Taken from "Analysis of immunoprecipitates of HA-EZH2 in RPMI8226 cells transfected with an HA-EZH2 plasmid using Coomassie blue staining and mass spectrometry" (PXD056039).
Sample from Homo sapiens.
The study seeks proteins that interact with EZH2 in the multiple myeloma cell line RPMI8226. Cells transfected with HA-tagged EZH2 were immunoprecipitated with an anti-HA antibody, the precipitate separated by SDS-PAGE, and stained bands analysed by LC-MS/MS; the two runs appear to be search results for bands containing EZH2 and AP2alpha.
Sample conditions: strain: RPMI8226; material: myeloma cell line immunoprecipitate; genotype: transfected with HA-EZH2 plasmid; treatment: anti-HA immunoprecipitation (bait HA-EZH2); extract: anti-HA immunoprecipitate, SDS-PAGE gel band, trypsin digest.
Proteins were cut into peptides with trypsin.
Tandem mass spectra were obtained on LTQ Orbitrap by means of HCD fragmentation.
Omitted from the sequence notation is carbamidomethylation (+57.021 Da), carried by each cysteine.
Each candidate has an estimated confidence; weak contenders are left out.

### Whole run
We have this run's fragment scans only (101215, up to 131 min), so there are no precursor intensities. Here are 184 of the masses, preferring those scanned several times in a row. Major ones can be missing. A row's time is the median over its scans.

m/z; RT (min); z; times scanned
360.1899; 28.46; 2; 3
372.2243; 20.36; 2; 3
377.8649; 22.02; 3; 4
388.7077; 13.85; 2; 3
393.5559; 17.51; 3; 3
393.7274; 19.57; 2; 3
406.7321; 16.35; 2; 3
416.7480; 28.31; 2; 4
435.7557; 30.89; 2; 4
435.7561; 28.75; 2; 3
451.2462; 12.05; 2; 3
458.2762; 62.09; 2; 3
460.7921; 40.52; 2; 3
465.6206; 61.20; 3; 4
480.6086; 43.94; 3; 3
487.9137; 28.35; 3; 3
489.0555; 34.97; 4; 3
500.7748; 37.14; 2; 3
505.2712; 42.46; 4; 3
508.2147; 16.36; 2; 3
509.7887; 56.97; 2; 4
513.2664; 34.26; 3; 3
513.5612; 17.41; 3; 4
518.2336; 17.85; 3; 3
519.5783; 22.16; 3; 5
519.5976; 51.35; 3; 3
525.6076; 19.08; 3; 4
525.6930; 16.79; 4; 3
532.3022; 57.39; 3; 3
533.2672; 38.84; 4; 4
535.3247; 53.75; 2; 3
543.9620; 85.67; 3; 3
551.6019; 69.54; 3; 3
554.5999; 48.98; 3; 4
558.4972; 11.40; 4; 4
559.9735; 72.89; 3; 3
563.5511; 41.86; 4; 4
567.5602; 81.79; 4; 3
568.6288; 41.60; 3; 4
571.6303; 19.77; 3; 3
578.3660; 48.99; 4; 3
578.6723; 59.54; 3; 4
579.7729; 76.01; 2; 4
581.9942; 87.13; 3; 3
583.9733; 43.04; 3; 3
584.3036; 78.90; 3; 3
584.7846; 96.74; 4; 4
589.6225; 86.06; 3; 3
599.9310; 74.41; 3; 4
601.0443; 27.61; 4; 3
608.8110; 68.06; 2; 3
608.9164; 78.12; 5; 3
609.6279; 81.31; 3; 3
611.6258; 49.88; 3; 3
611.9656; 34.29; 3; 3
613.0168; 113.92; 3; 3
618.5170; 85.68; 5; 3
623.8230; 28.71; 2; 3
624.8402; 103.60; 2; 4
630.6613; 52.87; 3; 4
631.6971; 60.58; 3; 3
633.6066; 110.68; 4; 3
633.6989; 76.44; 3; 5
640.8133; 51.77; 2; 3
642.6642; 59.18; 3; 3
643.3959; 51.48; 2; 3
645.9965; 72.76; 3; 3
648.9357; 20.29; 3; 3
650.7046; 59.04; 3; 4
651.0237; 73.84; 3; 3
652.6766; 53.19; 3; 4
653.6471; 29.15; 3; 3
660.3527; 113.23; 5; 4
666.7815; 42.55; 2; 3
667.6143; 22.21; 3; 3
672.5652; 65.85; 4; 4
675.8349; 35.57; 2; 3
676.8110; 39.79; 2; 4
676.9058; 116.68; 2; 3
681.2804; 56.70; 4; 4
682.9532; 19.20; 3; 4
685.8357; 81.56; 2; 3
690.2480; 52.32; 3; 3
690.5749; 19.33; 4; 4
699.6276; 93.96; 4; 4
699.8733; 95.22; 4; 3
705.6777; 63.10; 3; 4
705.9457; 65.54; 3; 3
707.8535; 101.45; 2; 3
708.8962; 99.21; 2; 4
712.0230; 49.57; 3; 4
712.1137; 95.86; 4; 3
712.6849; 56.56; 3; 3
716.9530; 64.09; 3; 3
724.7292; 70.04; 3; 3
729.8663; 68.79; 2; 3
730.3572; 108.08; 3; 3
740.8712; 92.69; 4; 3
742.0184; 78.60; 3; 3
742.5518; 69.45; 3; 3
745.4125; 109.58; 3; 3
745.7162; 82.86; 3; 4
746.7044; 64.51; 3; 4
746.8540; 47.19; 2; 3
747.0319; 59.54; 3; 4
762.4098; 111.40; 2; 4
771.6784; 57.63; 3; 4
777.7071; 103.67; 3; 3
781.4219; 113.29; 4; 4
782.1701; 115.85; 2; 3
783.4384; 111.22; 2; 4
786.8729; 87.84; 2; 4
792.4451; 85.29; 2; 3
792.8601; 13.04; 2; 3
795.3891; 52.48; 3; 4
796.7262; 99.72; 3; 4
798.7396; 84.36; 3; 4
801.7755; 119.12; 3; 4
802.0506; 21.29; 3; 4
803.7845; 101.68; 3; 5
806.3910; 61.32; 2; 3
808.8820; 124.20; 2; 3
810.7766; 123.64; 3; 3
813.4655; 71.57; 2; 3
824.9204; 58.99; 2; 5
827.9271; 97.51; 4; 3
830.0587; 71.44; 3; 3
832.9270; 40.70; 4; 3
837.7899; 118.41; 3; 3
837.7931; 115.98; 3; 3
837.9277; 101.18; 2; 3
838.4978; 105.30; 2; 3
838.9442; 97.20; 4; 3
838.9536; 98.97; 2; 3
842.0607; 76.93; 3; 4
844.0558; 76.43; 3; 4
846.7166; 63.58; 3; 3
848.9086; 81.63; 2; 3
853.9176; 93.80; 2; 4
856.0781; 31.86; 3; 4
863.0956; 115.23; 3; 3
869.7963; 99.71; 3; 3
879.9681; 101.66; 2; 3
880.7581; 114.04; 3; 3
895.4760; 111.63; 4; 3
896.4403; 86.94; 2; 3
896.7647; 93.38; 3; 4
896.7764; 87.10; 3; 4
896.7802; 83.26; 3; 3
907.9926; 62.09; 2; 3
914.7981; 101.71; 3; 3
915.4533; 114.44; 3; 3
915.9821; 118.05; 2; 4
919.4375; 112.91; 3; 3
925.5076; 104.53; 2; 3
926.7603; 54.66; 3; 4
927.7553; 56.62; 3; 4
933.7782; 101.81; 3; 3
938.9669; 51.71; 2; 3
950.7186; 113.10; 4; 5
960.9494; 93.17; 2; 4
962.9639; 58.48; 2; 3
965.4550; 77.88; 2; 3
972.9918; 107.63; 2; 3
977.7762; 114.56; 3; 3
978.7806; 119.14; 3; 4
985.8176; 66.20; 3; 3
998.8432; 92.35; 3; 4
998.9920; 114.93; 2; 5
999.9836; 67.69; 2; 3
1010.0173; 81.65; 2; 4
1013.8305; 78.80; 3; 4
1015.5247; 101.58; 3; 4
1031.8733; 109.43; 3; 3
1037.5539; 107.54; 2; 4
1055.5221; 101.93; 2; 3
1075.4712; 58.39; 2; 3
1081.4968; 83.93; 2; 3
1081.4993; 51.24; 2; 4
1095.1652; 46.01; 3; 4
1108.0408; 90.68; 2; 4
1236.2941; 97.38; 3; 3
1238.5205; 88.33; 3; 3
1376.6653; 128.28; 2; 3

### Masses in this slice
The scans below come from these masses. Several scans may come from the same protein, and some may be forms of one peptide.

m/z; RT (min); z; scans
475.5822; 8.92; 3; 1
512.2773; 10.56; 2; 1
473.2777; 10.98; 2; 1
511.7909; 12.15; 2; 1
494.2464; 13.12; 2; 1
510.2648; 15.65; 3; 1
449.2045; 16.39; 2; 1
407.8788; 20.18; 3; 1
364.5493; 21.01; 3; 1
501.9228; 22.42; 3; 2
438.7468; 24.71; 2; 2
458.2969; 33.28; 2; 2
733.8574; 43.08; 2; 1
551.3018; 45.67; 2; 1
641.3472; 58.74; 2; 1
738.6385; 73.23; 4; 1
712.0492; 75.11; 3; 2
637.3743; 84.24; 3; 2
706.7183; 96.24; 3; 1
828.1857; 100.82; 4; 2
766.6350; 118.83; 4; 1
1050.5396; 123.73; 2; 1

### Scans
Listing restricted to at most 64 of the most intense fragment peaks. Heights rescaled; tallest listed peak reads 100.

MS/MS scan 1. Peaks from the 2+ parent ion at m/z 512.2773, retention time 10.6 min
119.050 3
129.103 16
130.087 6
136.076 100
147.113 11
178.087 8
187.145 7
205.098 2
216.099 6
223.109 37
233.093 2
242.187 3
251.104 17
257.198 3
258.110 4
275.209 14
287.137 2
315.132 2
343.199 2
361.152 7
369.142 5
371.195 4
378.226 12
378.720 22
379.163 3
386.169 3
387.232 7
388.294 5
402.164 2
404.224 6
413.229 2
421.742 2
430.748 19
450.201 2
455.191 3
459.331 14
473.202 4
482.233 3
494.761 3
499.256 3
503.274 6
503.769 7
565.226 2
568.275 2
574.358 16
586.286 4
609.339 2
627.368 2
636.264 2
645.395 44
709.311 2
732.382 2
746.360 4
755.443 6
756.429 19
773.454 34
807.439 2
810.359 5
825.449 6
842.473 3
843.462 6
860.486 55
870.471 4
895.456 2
First choice: YSQAKDLAK
Assignment confidence: very likely
Alternatives: YSQADKLAK - long shot
The peaks leave doubt about the order of one residue pair.
Fragment annotation under the best match: y1-H2O+ at 129.10 | y1-NH3+ at 130.09 | immonium Y at 136.08 | y1+ at 147.11 | internal-SQ at 216.10 | a2+ at 223.11 | b2-H2O+ at 233.09 | b2+ at 251.10 | internal-SQA at 287.14 | b3-H2O+ at 361.15 | y7-H2O++ at 378.23 | y7-NH3++ at 378.72 | b3+ at 379.16 | y7++ at 387.23 | y8-H2O++ at 421.74 | y8++ at 430.75 | b4+ at 450.20 | p-H2O++ at 503.27 | p-NH3++ at 503.77 | y5+ at 574.36 | y6+ at 645.40 | y7-H2O+ at 755.44 | y7-NH3+ at 756.43 | y7+ at 773.45 | y8-H2O+ at 842.47 | y8-NH3+ at 843.46 | y8+ at 860.49

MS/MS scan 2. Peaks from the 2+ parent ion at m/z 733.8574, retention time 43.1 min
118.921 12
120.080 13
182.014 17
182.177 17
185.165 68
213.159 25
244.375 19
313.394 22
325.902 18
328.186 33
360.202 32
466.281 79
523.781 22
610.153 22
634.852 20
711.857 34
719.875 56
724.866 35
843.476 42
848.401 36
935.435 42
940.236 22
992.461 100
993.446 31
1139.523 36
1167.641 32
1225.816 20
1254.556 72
First choice: IVDFGSSCQLGQR
Assignment confidence: near certain
Fragment annotation: immonium F at 120.08 | a2+ at 185.17 | b2+ at 213.16 | b3+ at 328.19 | y3+ at 360.20 | y7+ at 848.40 | y8+ at 935.44 | y9+ at 992.46 | y10+ at 1139.52 | y11+ at 1254.56

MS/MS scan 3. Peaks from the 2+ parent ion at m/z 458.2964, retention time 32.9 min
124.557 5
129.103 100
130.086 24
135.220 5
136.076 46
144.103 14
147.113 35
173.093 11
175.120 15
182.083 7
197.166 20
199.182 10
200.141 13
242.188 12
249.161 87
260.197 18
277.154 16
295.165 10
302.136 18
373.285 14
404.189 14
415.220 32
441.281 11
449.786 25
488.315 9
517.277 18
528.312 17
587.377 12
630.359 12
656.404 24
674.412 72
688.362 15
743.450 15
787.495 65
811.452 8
First choice: KLSVDLIK
Assignment confidence: near certain
Fragment annotation: y1-H2O+ at 129.10 | y1-NH3+ at 130.09 | y1+ at 147.11 | b2+ at 242.19 | y2+ at 260.20 | internal-SVD at 302.14 | y3+ at 373.29 | internal-LSVD at 415.22 | p-NH3++ at 449.79 | y4+ at 488.32 | y5+ at 587.38 | b6+ at 656.40 | y6+ at 674.41 | y7+ at 787.50

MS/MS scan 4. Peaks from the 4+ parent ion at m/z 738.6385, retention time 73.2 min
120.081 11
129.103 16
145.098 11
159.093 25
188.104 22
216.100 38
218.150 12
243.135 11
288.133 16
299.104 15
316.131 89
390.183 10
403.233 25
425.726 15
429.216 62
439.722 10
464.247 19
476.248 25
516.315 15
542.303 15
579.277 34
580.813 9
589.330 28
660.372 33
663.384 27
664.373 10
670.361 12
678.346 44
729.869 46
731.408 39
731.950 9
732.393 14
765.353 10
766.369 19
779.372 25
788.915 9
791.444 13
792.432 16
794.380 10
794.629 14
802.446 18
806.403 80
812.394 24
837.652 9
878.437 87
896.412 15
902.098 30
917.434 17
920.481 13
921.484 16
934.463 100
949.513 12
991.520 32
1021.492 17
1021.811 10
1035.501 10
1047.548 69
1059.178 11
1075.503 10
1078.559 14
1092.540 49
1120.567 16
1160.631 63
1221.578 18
First choice: SRIQVRLGEHNIDVLEGN[Deamidated]EQFINAAK
Assignment confidence: likely
Alternatives: SRIQVRLGEHNIDVLEGNEQ[Deamidated]FINAAK - long shot
Same sequence; the site is what is uncertain.
Fragment annotation under the best match: immonium F at 120.08 | y1-H2O+ at 129.10 | y3++ at 145.10 | y2+ at 218.15 | y4+ at 403.23 | y5+ at 516.32 | y6+ at 663.38 | y14-NH3++ at 766.37 | y7+ at 791.44 | y8+ at 920.48 | y18++ at 1021.49 | y9+ at 1035.50 | y10-NH3+ at 1075.50 | y10+ at 1092.54 | y11+ at 1221.58

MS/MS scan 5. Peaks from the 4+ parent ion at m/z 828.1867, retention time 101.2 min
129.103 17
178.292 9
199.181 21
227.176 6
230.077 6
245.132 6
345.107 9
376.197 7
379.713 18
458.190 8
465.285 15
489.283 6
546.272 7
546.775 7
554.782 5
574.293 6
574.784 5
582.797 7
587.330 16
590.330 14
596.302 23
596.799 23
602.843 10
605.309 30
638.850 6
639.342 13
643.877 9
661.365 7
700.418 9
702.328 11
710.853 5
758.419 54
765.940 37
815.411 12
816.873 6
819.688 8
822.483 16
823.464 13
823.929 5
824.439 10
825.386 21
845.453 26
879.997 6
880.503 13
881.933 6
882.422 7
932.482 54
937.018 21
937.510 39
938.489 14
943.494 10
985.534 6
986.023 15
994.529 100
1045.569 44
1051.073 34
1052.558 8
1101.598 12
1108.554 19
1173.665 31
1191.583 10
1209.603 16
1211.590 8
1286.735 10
First choice: IITHPNFNGNTLDNDIMLIKLSSPATLNSR
Assignment confidence: near certain
Fragment annotation: a2+ at 199.18 | b2+ at 227.18 | internal-DN at 230.08 | internal-IM at 245.13 | internal-DND at 345.11 | y3+ at 376.20 | y7++ at 379.71 | internal-LDND at 458.19 | b4+ at 465.29 | y4+ at 489.28 | b10-NH3++ at 546.27 | b10-NH3++ isotope at 546.78 | b10++ at 554.78 | y11++ at 587.33 | y5+ at 590.33 | b11-H2O++ at 596.30 | b11-NH3++ at 596.80 | b11++ at 605.31 | y12++ at 643.88 | y6+ at 661.37 | y13++ at 700.42 | b13-NH3++ at 710.85 | y7+ at 758.42 | y14++ at 765.94 | y15++ at 822.48 | p-NH3++++ at 823.93 | b15-NH3++ at 825.39 | y8+ at 845.45 | y16++ at 880.00 | y16++ isotope at 880.50 | b16-NH3++ at 881.93 | y9+ at 932.48 | y17++ at 937.02 | y18-H2O++ at 985.53 | y18-NH3++ at 986.02 | y10+ at 1045.57 | y19++ at 1051.07 | y20++ at 1101.60 | b10+ at 1108.55 | y11+ at 1173.67 | b11+ at 1209.60

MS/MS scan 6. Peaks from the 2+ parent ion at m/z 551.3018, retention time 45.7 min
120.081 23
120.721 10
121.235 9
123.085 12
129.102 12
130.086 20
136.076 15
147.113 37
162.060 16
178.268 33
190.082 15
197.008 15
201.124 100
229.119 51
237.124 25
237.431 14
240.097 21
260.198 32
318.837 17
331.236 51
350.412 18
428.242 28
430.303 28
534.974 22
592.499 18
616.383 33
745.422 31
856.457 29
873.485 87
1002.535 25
First choice: VEQEWVAIK
Assignment confidence: near certain
Fragment annotation: y1-H2O+ at 129.10 | y1-NH3+ at 130.09 | y1+ at 147.11 | a2+ at 201.12 | b2+ at 229.12 | y2+ at 260.20 | y3+ at 331.24 | y7-H2O++ at 428.24 | y4+ at 430.30 | y5+ at 616.38 | y6+ at 745.42 | y7-NH3+ at 856.46 | y7+ at 873.49 | y8+ at 1002.54

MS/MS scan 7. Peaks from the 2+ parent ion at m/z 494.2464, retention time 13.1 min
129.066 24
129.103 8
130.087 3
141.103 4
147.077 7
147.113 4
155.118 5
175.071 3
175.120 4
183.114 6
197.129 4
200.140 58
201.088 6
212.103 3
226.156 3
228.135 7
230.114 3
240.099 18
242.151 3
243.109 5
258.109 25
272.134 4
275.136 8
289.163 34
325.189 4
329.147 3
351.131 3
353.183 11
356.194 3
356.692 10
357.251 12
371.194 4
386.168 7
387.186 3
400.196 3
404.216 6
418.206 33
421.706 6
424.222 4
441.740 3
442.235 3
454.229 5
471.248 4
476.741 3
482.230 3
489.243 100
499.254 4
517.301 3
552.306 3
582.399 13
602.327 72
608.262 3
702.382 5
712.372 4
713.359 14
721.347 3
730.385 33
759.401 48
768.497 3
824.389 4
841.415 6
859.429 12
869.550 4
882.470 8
First choice: GAEQLAEGGR
Assignment confidence: near certain
Fragment annotation: b2+ at 129.07 | y1+ at 175.12 | internal-AE at 201.09 | a3+ at 230.11 | b3-H2O+ at 240.10 | internal-QL at 242.15 | b3+ at 258.11 | y3-NH3+ at 272.13 | y3+ at 289.16 | internal-AEQ at 329.15 | internal-EQL-H2O at 353.18 | y7-H2O++ at 356.69 | internal-EQL at 371.19 | b4+ at 386.17 | y4-H2O+ at 400.20 | y4+ at 418.21 | y8-NH3++ at 421.71 | b5-NH3+ at 482.23 | y5+ at 489.24 | b5+ at 499.25 | y6+ at 602.33 | y7-H2O+ at 712.37 | y7-NH3+ at 713.36 | y7+ at 730.39 | y8-H2O+ at 841.42 | y8+ at 859.43
Likely also present: NIGGQIQEK [z=2] - y1+ at 147.11 | b2+ at 228.14 | y3+ at 404.22 | y4+ at 517.30 | y6+ at 702.38 | y7+ at 759.40

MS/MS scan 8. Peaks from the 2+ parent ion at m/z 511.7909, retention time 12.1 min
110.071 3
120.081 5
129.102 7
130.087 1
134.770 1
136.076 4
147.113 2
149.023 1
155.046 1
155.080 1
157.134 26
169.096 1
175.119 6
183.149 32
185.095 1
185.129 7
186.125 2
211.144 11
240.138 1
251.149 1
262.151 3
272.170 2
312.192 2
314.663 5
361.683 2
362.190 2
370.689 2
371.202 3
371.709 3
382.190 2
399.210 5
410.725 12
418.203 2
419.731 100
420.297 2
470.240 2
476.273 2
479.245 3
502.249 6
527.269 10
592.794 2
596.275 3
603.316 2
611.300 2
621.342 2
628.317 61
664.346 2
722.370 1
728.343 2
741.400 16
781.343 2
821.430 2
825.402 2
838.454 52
First choice: ALPITQHSR
Assignment confidence: near certain
Fragment annotation: immonium H at 110.07 | a2+ at 157.13 | y1+ at 175.12 | internal-LP-CO at 183.15 | b2+ at 185.13 | internal-LP at 211.14 | y2+ at 262.15 | internal-PIT at 312.19 | y5++ at 314.66 | y6++ at 371.20 | y3+ at 399.21 | y7-H2O++ at 410.73 | y7++ at 419.73 | y8++ at 476.27 | y4+ at 527.27 | y5+ at 628.32 | internal-PITQHS at 664.35 | y6+ at 741.40 | y7-NH3+ at 821.43 | y7+ at 838.45

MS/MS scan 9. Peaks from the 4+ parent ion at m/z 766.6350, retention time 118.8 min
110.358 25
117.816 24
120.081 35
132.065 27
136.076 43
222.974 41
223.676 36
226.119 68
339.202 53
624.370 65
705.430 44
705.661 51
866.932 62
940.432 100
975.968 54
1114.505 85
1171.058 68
First choice: IATPQIVINYAM[Oxidation]FLEEHKYFEESFK
Assignment confidence: very likely
Fragment annotation: immonium F at 120.08 | immonium Y at 136.08 | internal-PQ at 226.12 | internal-PQI at 339.20 | b6+ at 624.37 | b7-H2O+ at 705.43 | y13++ at 866.93 | y14++ at 940.43 | y15++ at 975.97 | y17++ at 1114.51 | y18++ at 1171.06

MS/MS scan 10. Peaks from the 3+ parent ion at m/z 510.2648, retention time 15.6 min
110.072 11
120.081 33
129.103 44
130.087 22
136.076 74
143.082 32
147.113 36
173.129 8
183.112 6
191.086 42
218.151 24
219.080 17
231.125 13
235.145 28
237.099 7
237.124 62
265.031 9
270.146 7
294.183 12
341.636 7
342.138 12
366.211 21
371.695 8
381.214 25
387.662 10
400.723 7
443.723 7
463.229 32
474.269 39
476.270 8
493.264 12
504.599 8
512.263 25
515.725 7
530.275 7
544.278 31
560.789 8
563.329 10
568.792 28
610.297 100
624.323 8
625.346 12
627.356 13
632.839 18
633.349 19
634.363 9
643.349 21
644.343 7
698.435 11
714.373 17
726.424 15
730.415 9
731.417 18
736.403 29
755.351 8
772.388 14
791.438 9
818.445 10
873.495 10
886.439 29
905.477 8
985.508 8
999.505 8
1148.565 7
First choice: TYKHINEVYYAK
Assignment confidence: near certain
Fragment annotation: immonium H at 110.07 | y1-H2O+ at 129.10 | y1-NH3+ at 130.09 | immonium Y at 136.08 | y1+ at 147.11 | y2+ at 218.15 | a2+ at 237.12 | y3+ at 381.21 | b7++ at 443.72 | b8++ at 493.26 | p-NH3+++ at 504.60 | b4-H2O+ at 512.26 | b4+ at 530.28 | y4+ at 544.28 | y9++ at 568.79 | y10-NH3++ at 624.32 | b5-H2O+ at 625.35 | y10++ at 632.84 | b5+ at 643.35 | y11++ at 714.37 | y6-NH3+ at 755.35 | y6+ at 772.39 | b7+ at 886.44 | b8+ at 985.51 | y8+ at 999.51 | b9+ at 1148.57

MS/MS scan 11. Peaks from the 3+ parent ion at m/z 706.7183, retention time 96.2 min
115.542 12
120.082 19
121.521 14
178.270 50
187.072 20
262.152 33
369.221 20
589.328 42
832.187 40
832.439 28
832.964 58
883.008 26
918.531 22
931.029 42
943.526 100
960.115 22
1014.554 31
First choice: ADAPVALVVHMAPASVLVDSR
Assignment confidence: very likely
Fragment annotation: b2+ at 187.07 | y2+ at 262.15 | y5+ at 589.33 | y16++ at 832.96 | y18++ at 931.03 | y9+ at 943.53 | y10+ at 1014.55

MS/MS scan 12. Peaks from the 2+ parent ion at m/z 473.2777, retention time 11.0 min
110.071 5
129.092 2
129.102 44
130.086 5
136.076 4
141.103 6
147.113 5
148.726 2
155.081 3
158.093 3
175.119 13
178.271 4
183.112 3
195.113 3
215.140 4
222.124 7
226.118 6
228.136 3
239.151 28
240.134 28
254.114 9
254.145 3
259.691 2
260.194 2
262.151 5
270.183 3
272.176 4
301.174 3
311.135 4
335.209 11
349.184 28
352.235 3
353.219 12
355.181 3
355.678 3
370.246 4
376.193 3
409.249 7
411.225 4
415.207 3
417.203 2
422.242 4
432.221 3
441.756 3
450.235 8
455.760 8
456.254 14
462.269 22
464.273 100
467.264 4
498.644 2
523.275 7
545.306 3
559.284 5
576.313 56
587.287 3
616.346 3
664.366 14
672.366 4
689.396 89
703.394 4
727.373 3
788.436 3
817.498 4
First choice: QKLNLSSR
Assignment confidence: near certain
Fragment annotation: y1-NH3+ at 158.09 | y1+ at 175.12 | internal-LN at 228.14 | b2-H2O+ at 239.15 | b2-NH3+ at 240.13 | y2+ at 262.15 | y3+ at 349.18 | b3-H2O+ at 352.24 | b3-NH3+ at 353.22 | b3+ at 370.25 | y7++ at 409.25 | y4+ at 462.27 | p-H2O++ at 464.27 | b4-NH3+ at 467.26 | y5-NH3+ at 559.28 | y5+ at 576.31 | y6-NH3+ at 672.37 | y6+ at 689.40 | y7+ at 817.50

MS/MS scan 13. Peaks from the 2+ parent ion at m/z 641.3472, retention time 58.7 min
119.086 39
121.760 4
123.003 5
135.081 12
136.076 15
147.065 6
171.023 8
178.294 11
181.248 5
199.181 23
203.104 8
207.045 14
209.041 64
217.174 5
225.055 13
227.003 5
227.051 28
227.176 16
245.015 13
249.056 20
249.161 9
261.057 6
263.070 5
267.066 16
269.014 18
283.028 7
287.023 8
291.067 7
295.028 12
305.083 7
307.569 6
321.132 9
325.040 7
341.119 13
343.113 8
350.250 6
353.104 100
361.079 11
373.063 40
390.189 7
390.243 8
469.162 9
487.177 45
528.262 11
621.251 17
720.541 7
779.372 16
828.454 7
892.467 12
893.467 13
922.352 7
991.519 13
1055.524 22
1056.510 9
First choice: LIYLMGDSTIR
Assignment confidence: very likely
Fragment annotation: immonium Y at 136.08 | a2+ at 199.18 | b2+ at 227.18 | y7++ at 390.19 | b3+ at 390.24 | y9++ at 528.26 | y7+ at 779.37 | y8+ at 892.47 | y8+ isotope at 893.47 | y9+ at 1055.52

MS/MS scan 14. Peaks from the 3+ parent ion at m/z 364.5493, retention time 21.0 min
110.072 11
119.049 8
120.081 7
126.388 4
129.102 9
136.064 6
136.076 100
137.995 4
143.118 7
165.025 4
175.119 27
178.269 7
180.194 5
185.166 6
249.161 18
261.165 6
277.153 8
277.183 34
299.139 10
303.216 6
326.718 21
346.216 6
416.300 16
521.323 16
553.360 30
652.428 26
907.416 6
First choice: YYIVHLKR
Assignment confidence: near certain
Fragment annotation: immonium H at 110.07 | immonium Y at 136.08 | y1+ at 175.12 | internal-YI-CO at 249.16 | internal-YI at 277.15 | y4++ at 277.18 | a2+ at 299.14 | y2+ at 303.22 | y5++ at 326.72 | y3+ at 416.30 | y4+ at 553.36 | y5+ at 652.43

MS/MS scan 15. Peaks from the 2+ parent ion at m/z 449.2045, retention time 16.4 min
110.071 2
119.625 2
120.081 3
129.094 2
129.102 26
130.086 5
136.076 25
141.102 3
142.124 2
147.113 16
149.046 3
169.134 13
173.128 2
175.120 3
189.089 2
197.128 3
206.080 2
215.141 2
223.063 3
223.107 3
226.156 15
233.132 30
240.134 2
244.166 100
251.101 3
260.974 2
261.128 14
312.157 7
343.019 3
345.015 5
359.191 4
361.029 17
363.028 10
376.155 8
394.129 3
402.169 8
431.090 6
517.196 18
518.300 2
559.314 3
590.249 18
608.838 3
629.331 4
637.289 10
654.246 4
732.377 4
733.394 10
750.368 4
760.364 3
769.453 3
First choice: M[Oxidation]LDYDPK
Assignment confidence: near certain
Fragment annotation: y1-H2O+ at 129.10 | y1-NH3+ at 130.09 | immonium Y at 136.08 | y1+ at 147.11 | b2-CH4SO+ at 197.13 | y2-H2O+ at 226.16 | a2+ at 233.13 | y2+ at 244.17 | b2+ at 261.13 | b3-CH4SO+ at 312.16 | y3+ at 359.19 | b3+ at 376.16 | internal-DYD at 394.13 | b5-CH4SO+ at 590.25 | y5+ at 637.29 | b5+ at 654.25 | y6+ at 750.37

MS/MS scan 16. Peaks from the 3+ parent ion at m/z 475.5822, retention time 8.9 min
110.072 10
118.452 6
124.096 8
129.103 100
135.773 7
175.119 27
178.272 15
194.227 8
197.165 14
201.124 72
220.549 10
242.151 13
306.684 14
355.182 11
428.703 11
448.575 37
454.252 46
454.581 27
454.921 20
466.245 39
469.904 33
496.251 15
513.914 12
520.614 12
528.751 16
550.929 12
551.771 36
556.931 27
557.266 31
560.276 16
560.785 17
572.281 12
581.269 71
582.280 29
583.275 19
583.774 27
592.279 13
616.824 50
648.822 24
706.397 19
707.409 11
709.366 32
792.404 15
First choice: KLQAQM[Oxidation]KDYQR
Assignment confidence: near certain
Fragment annotation: y1+ at 175.12 | y5++ at 355.18 | y6++ at 428.70 | p-CH4SO+++ at 454.25 | y3+ at 466.25 | p-NH3+++ at 469.90 | y4+ at 581.27 | y9-H2O++ at 583.28 | y9-NH3++ at 583.77 | y9++ at 592.28 | y10-CH4SO++ at 616.82 | y10++ at 648.82 | y5+ at 709.37 | y6-CH4SO+ at 792.40

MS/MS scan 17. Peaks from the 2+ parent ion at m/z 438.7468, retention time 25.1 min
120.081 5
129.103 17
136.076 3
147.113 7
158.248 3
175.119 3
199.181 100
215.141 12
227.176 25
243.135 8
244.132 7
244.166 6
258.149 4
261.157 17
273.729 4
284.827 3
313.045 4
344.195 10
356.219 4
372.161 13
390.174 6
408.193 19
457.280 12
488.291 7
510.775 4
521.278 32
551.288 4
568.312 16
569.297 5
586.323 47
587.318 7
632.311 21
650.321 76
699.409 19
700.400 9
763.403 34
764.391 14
First choice: LLELM[Oxidation]NK
Assignment confidence: near certain
Fragment annotation: y1-H2O+ at 129.10 | y1+ at 147.11 | a2+ at 199.18 | internal-LE-CO at 215.14 | b2+ at 227.18 | internal-LE at 243.14 | y2-NH3+ at 244.13 | y2+ at 261.16 | y3-CH4SO+ at 344.20 | b3+ at 356.22 | y3+ at 408.19 | y4-CH4SO+ at 457.28 | y4+ at 521.28 | y5-CH4SO+ at 586.32 | y5-H2O+ at 632.31 | y5+ at 650.32 | y6-CH4SO+ at 699.41 | y6+ at 763.40

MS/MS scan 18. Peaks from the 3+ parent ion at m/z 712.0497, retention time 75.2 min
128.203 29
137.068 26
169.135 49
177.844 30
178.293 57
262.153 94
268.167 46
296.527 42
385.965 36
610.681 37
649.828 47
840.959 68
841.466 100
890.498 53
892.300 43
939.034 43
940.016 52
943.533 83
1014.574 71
Against scan 11, the neutral mass is about 15.99 Da heavier. Shared peaks include that scan's y2+, y9+ and y10+. Shifted by that mass, divided by the ion's charge: that scan's y16++ to 840.96, y18++ to 939.03.
First choice: ADAPVALVVHM[Oxidation]APASVLVDSR
Assignment confidence: very likely
Fragment annotation: y2+ at 262.15 | internal-APV at 268.17 | y12++ at 649.83 | y16++ at 840.96 | y16++ isotope at 841.47 | y17++ at 890.50 | y18++ at 939.03 | y9+ at 943.53 | y10+ at 1014.57

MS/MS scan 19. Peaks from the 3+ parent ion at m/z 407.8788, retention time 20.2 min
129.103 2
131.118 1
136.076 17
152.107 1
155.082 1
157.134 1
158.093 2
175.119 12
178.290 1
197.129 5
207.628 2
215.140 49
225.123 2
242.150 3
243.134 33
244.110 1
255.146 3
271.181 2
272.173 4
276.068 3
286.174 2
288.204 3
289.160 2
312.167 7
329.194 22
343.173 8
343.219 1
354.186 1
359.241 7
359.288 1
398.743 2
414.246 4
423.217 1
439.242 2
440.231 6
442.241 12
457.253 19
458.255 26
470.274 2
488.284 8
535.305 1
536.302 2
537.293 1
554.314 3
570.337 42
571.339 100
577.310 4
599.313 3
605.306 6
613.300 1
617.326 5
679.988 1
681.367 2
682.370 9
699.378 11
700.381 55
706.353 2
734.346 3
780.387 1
First choice: ARDVYEEAIR
Assignment confidence: near certain
Fragment annotation: immonium Y at 136.08 | y1-NH3+ at 158.09 | y1+ at 175.12 | y2+ at 288.20 | b3+ at 343.17 | y3+ at 359.24 | a4+ at 414.25 | y7++ at 440.23 | b4+ at 442.24 | y4-H2O+ at 470.27 | y4+ at 488.28 | a5+ at 577.31 | y5-H2O+ at 599.31 | b5+ at 605.31 | y5+ at 617.33 | a6+ at 706.35 | b6+ at 734.35 | y6+ at 780.39
Likely also present: LELQGPR [z=2] - b2+ at 243.13 | y2+ at 272.17 | y3+ at 329.19 | y4+ at 457.25 | y5+ at 570.34 | y6+ at 699.38

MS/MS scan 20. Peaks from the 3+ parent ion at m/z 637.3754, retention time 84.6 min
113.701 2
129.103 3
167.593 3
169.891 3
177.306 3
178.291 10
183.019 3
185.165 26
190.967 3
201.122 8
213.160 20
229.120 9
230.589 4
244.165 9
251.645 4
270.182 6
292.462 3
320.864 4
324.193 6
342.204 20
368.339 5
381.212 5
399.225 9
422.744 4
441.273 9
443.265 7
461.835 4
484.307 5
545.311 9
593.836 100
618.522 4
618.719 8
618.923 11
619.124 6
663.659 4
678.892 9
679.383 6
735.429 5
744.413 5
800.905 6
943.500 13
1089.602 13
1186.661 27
First choice: IVEVLGIPPAHILDQAPK
Assignment confidence: very likely
Fragment annotation: y1-H2O+ at 129.10 | a2+ at 185.17 | internal-VE-CO at 201.12 | b2+ at 213.16 | internal-VE at 229.12 | y2+ at 244.17 | internal-VLG at 270.18 | b3-H2O+ at 324.19 | b3+ at 342.20 | internal-EVLG at 399.23 | b4+ at 441.27 | y4+ at 443.27 | y10++ at 545.31 | y11++ at 593.84 | y13++ at 678.89 | y14++ at 735.43 | y10+ at 1089.60 | y11+ at 1186.66

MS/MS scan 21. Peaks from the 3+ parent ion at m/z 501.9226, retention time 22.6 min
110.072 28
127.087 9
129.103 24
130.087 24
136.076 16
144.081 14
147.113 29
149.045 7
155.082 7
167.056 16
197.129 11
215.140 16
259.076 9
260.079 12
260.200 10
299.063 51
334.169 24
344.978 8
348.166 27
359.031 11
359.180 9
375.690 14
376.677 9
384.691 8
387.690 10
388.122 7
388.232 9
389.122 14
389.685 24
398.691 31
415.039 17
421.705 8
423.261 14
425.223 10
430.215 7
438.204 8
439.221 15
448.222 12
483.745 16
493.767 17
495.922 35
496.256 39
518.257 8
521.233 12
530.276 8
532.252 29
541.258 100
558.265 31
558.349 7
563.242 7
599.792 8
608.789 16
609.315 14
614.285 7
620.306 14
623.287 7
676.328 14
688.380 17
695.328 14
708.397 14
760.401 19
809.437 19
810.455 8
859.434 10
First choice: RAGESGHTVADYLK
Assignment confidence: near certain
Fragment annotation: immonium H at 110.07 | y1-H2O+ at 129.10 | y1-NH3+ at 130.09 | immonium Y at 136.08 | y1+ at 147.11 | y2+ at 260.20 | b7++ at 348.17 | b8-H2O++ at 389.69 | b8++ at 398.69 | y3+ at 423.26 | b9-H2O++ at 439.22 | b9++ at 448.22 | b10++ at 483.75 | p-H2O+++ at 495.92 | p-NH3+++ at 496.26 | b11-H2O++ at 532.25 | b11++ at 541.26 | b6+ at 558.27 | y5+ at 609.32 | b12-NH3++ at 614.29 | b7+ at 695.33 | y6+ at 708.40 | y7+ at 809.44

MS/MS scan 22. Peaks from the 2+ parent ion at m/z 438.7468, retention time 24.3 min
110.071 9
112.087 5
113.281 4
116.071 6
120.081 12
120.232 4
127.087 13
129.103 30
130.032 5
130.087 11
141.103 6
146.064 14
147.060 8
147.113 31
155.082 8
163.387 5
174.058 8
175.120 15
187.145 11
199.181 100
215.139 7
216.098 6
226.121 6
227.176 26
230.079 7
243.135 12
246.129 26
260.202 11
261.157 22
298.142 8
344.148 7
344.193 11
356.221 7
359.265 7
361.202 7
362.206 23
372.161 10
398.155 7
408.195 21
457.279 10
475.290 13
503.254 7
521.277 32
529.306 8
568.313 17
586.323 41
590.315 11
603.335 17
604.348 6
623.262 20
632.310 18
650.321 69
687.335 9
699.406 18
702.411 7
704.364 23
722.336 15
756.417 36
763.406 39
Same precursor as scan 17. Recurring here: scan 17's b2+, b3+, y1+, y2+, y3+, y4+, y5+ and y6+.
First choice: LLELM[Oxidation]NK
Assignment confidence: near certain
Fragment annotation: y1-H2O+ at 129.10 | y1-NH3+ at 130.09 | y1+ at 147.11 | a2+ at 199.18 | b2+ at 227.18 | y2+ at 261.16 | y3-CH4SO+ at 344.19 | b3+ at 356.22 | y3+ at 408.20 | y4-CH4SO+ at 457.28 | internal-LELM[Oxidation] at 503.25 | y4+ at 521.28 | y5-CH4SO+ at 586.32 | y5-H2O+ at 632.31 | y5+ at 650.32 | y6-CH4SO+ at 699.41 | y6+ at 763.41

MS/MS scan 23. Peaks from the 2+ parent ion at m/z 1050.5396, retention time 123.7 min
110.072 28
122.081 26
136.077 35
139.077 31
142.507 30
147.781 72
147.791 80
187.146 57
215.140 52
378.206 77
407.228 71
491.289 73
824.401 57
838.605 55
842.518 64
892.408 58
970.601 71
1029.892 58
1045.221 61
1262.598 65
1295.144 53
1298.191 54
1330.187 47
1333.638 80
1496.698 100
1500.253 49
First choice: TLYLLYAQLEEEW[Dioxidation]GLAR
Assignment confidence: long shot
Fragment annotation: immonium Y at 136.08 | a2+ at 187.15 | b2+ at 215.14 | b3+ at 378.21 | b4+ at 491.29 | y7+ at 892.41 | y10+ at 1262.60 | y11+ at 1333.64 | y12+ at 1496.70

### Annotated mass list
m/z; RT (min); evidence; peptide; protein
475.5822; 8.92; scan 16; KLQAQM[Oxidation]KDYQR; MYH10
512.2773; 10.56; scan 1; YSQAKDLAK; NSUN2
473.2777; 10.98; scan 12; QKLNLSSR; MYH10
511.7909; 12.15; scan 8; ALPITQHSR; XAB2
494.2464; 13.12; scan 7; GAEQLAEGGR; NSUN2
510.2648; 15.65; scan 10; TYKHINEVYYAK; DYRK1A (or a close relative)
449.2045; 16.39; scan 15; M[Oxidation]LDYDPK; DYRK1A
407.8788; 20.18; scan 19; ARDVYEEAIR; XAB2
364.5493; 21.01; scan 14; YYIVHLKR; DYRK1A (or a close relative)
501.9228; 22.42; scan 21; RAGESGHTVADYLK; DYRK1A
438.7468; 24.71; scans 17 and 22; LLELM[Oxidation]NK; DYRK1A
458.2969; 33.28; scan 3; KLSVDLIK; DYRK1A (or a close relative)
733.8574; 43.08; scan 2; IVDFGSSCQLGQR; DYRK1A (or a close relative)
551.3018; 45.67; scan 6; VEQEWVAIK; DYRK1A
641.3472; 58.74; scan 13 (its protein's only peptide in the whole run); LIYLMGDSTIR; NXPE4 (rests on one peptide)
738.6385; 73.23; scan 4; SRIQVRLGEHNIDVLEGN[Deamidated]EQFINAAK (site uncertain); Trypsin (P00761) of Sus scrofa, a contaminant
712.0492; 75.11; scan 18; ADAPVALVVHM[Oxidation]APASVLVDSR; ELAC2
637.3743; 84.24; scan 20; IVEVLGIPPAHILDQAPK; DYRK1A
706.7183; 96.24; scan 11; ADAPVALVVHMAPASVLVDSR; ELAC2
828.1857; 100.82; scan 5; IITHPNFNGNTLDNDIMLIKLSSPATLNSR; Trypsin (P00761) of Sus scrofa, a contaminant
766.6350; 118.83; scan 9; IATPQIVINYAM[Oxidation]FLEEHKYFEESFK; XAB2
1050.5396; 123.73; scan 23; TLYLLYAQLEEEW[Dioxidation]GLAR (only a guess); XAB2, if the peptide is right

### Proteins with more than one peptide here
- Scans 1 and 7: 2 peptides of RNA cytosine C(5)-methyltransferase NSUN2 (NSUN2, Q08J23). These scans cover residues 306-315 and 646-654 of its 767 residues.
- Scans 2, 3, 6, 10, 14, 15, 17, 20, 21 and 22: 9 peptides of Dual specificity tyrosine-phosphorylation-regulated kinase 1A (DYRK1A, Q13627). These scans cover residues 95-114, 180-188, 206-212, 219-226, 305-317, 373-390, 438-451 and 459-465 of its 763 residues. 4 of the peptides could also come from a close relative.
- Scans 4 and 5: 2 peptides of Trypsin (P00761, Sus scrofa), a common contaminant. These scans cover residues 52-107 of its 231 residues.
- Scans 8, 9 and 19: 3 peptides of Pre-mRNA-splicing factor SYF1 (XAB2, Q9HCS7). These scans cover residues 139-147, 275-284 and 515-539 of its 855 residues. Scan 23 may belong here too.
- Scans 12 and 16: 2 peptides of Myosin-10 (MYH10, P35580). These scans cover residues 1330-1337 and 1649-1659 of its 1976 residues.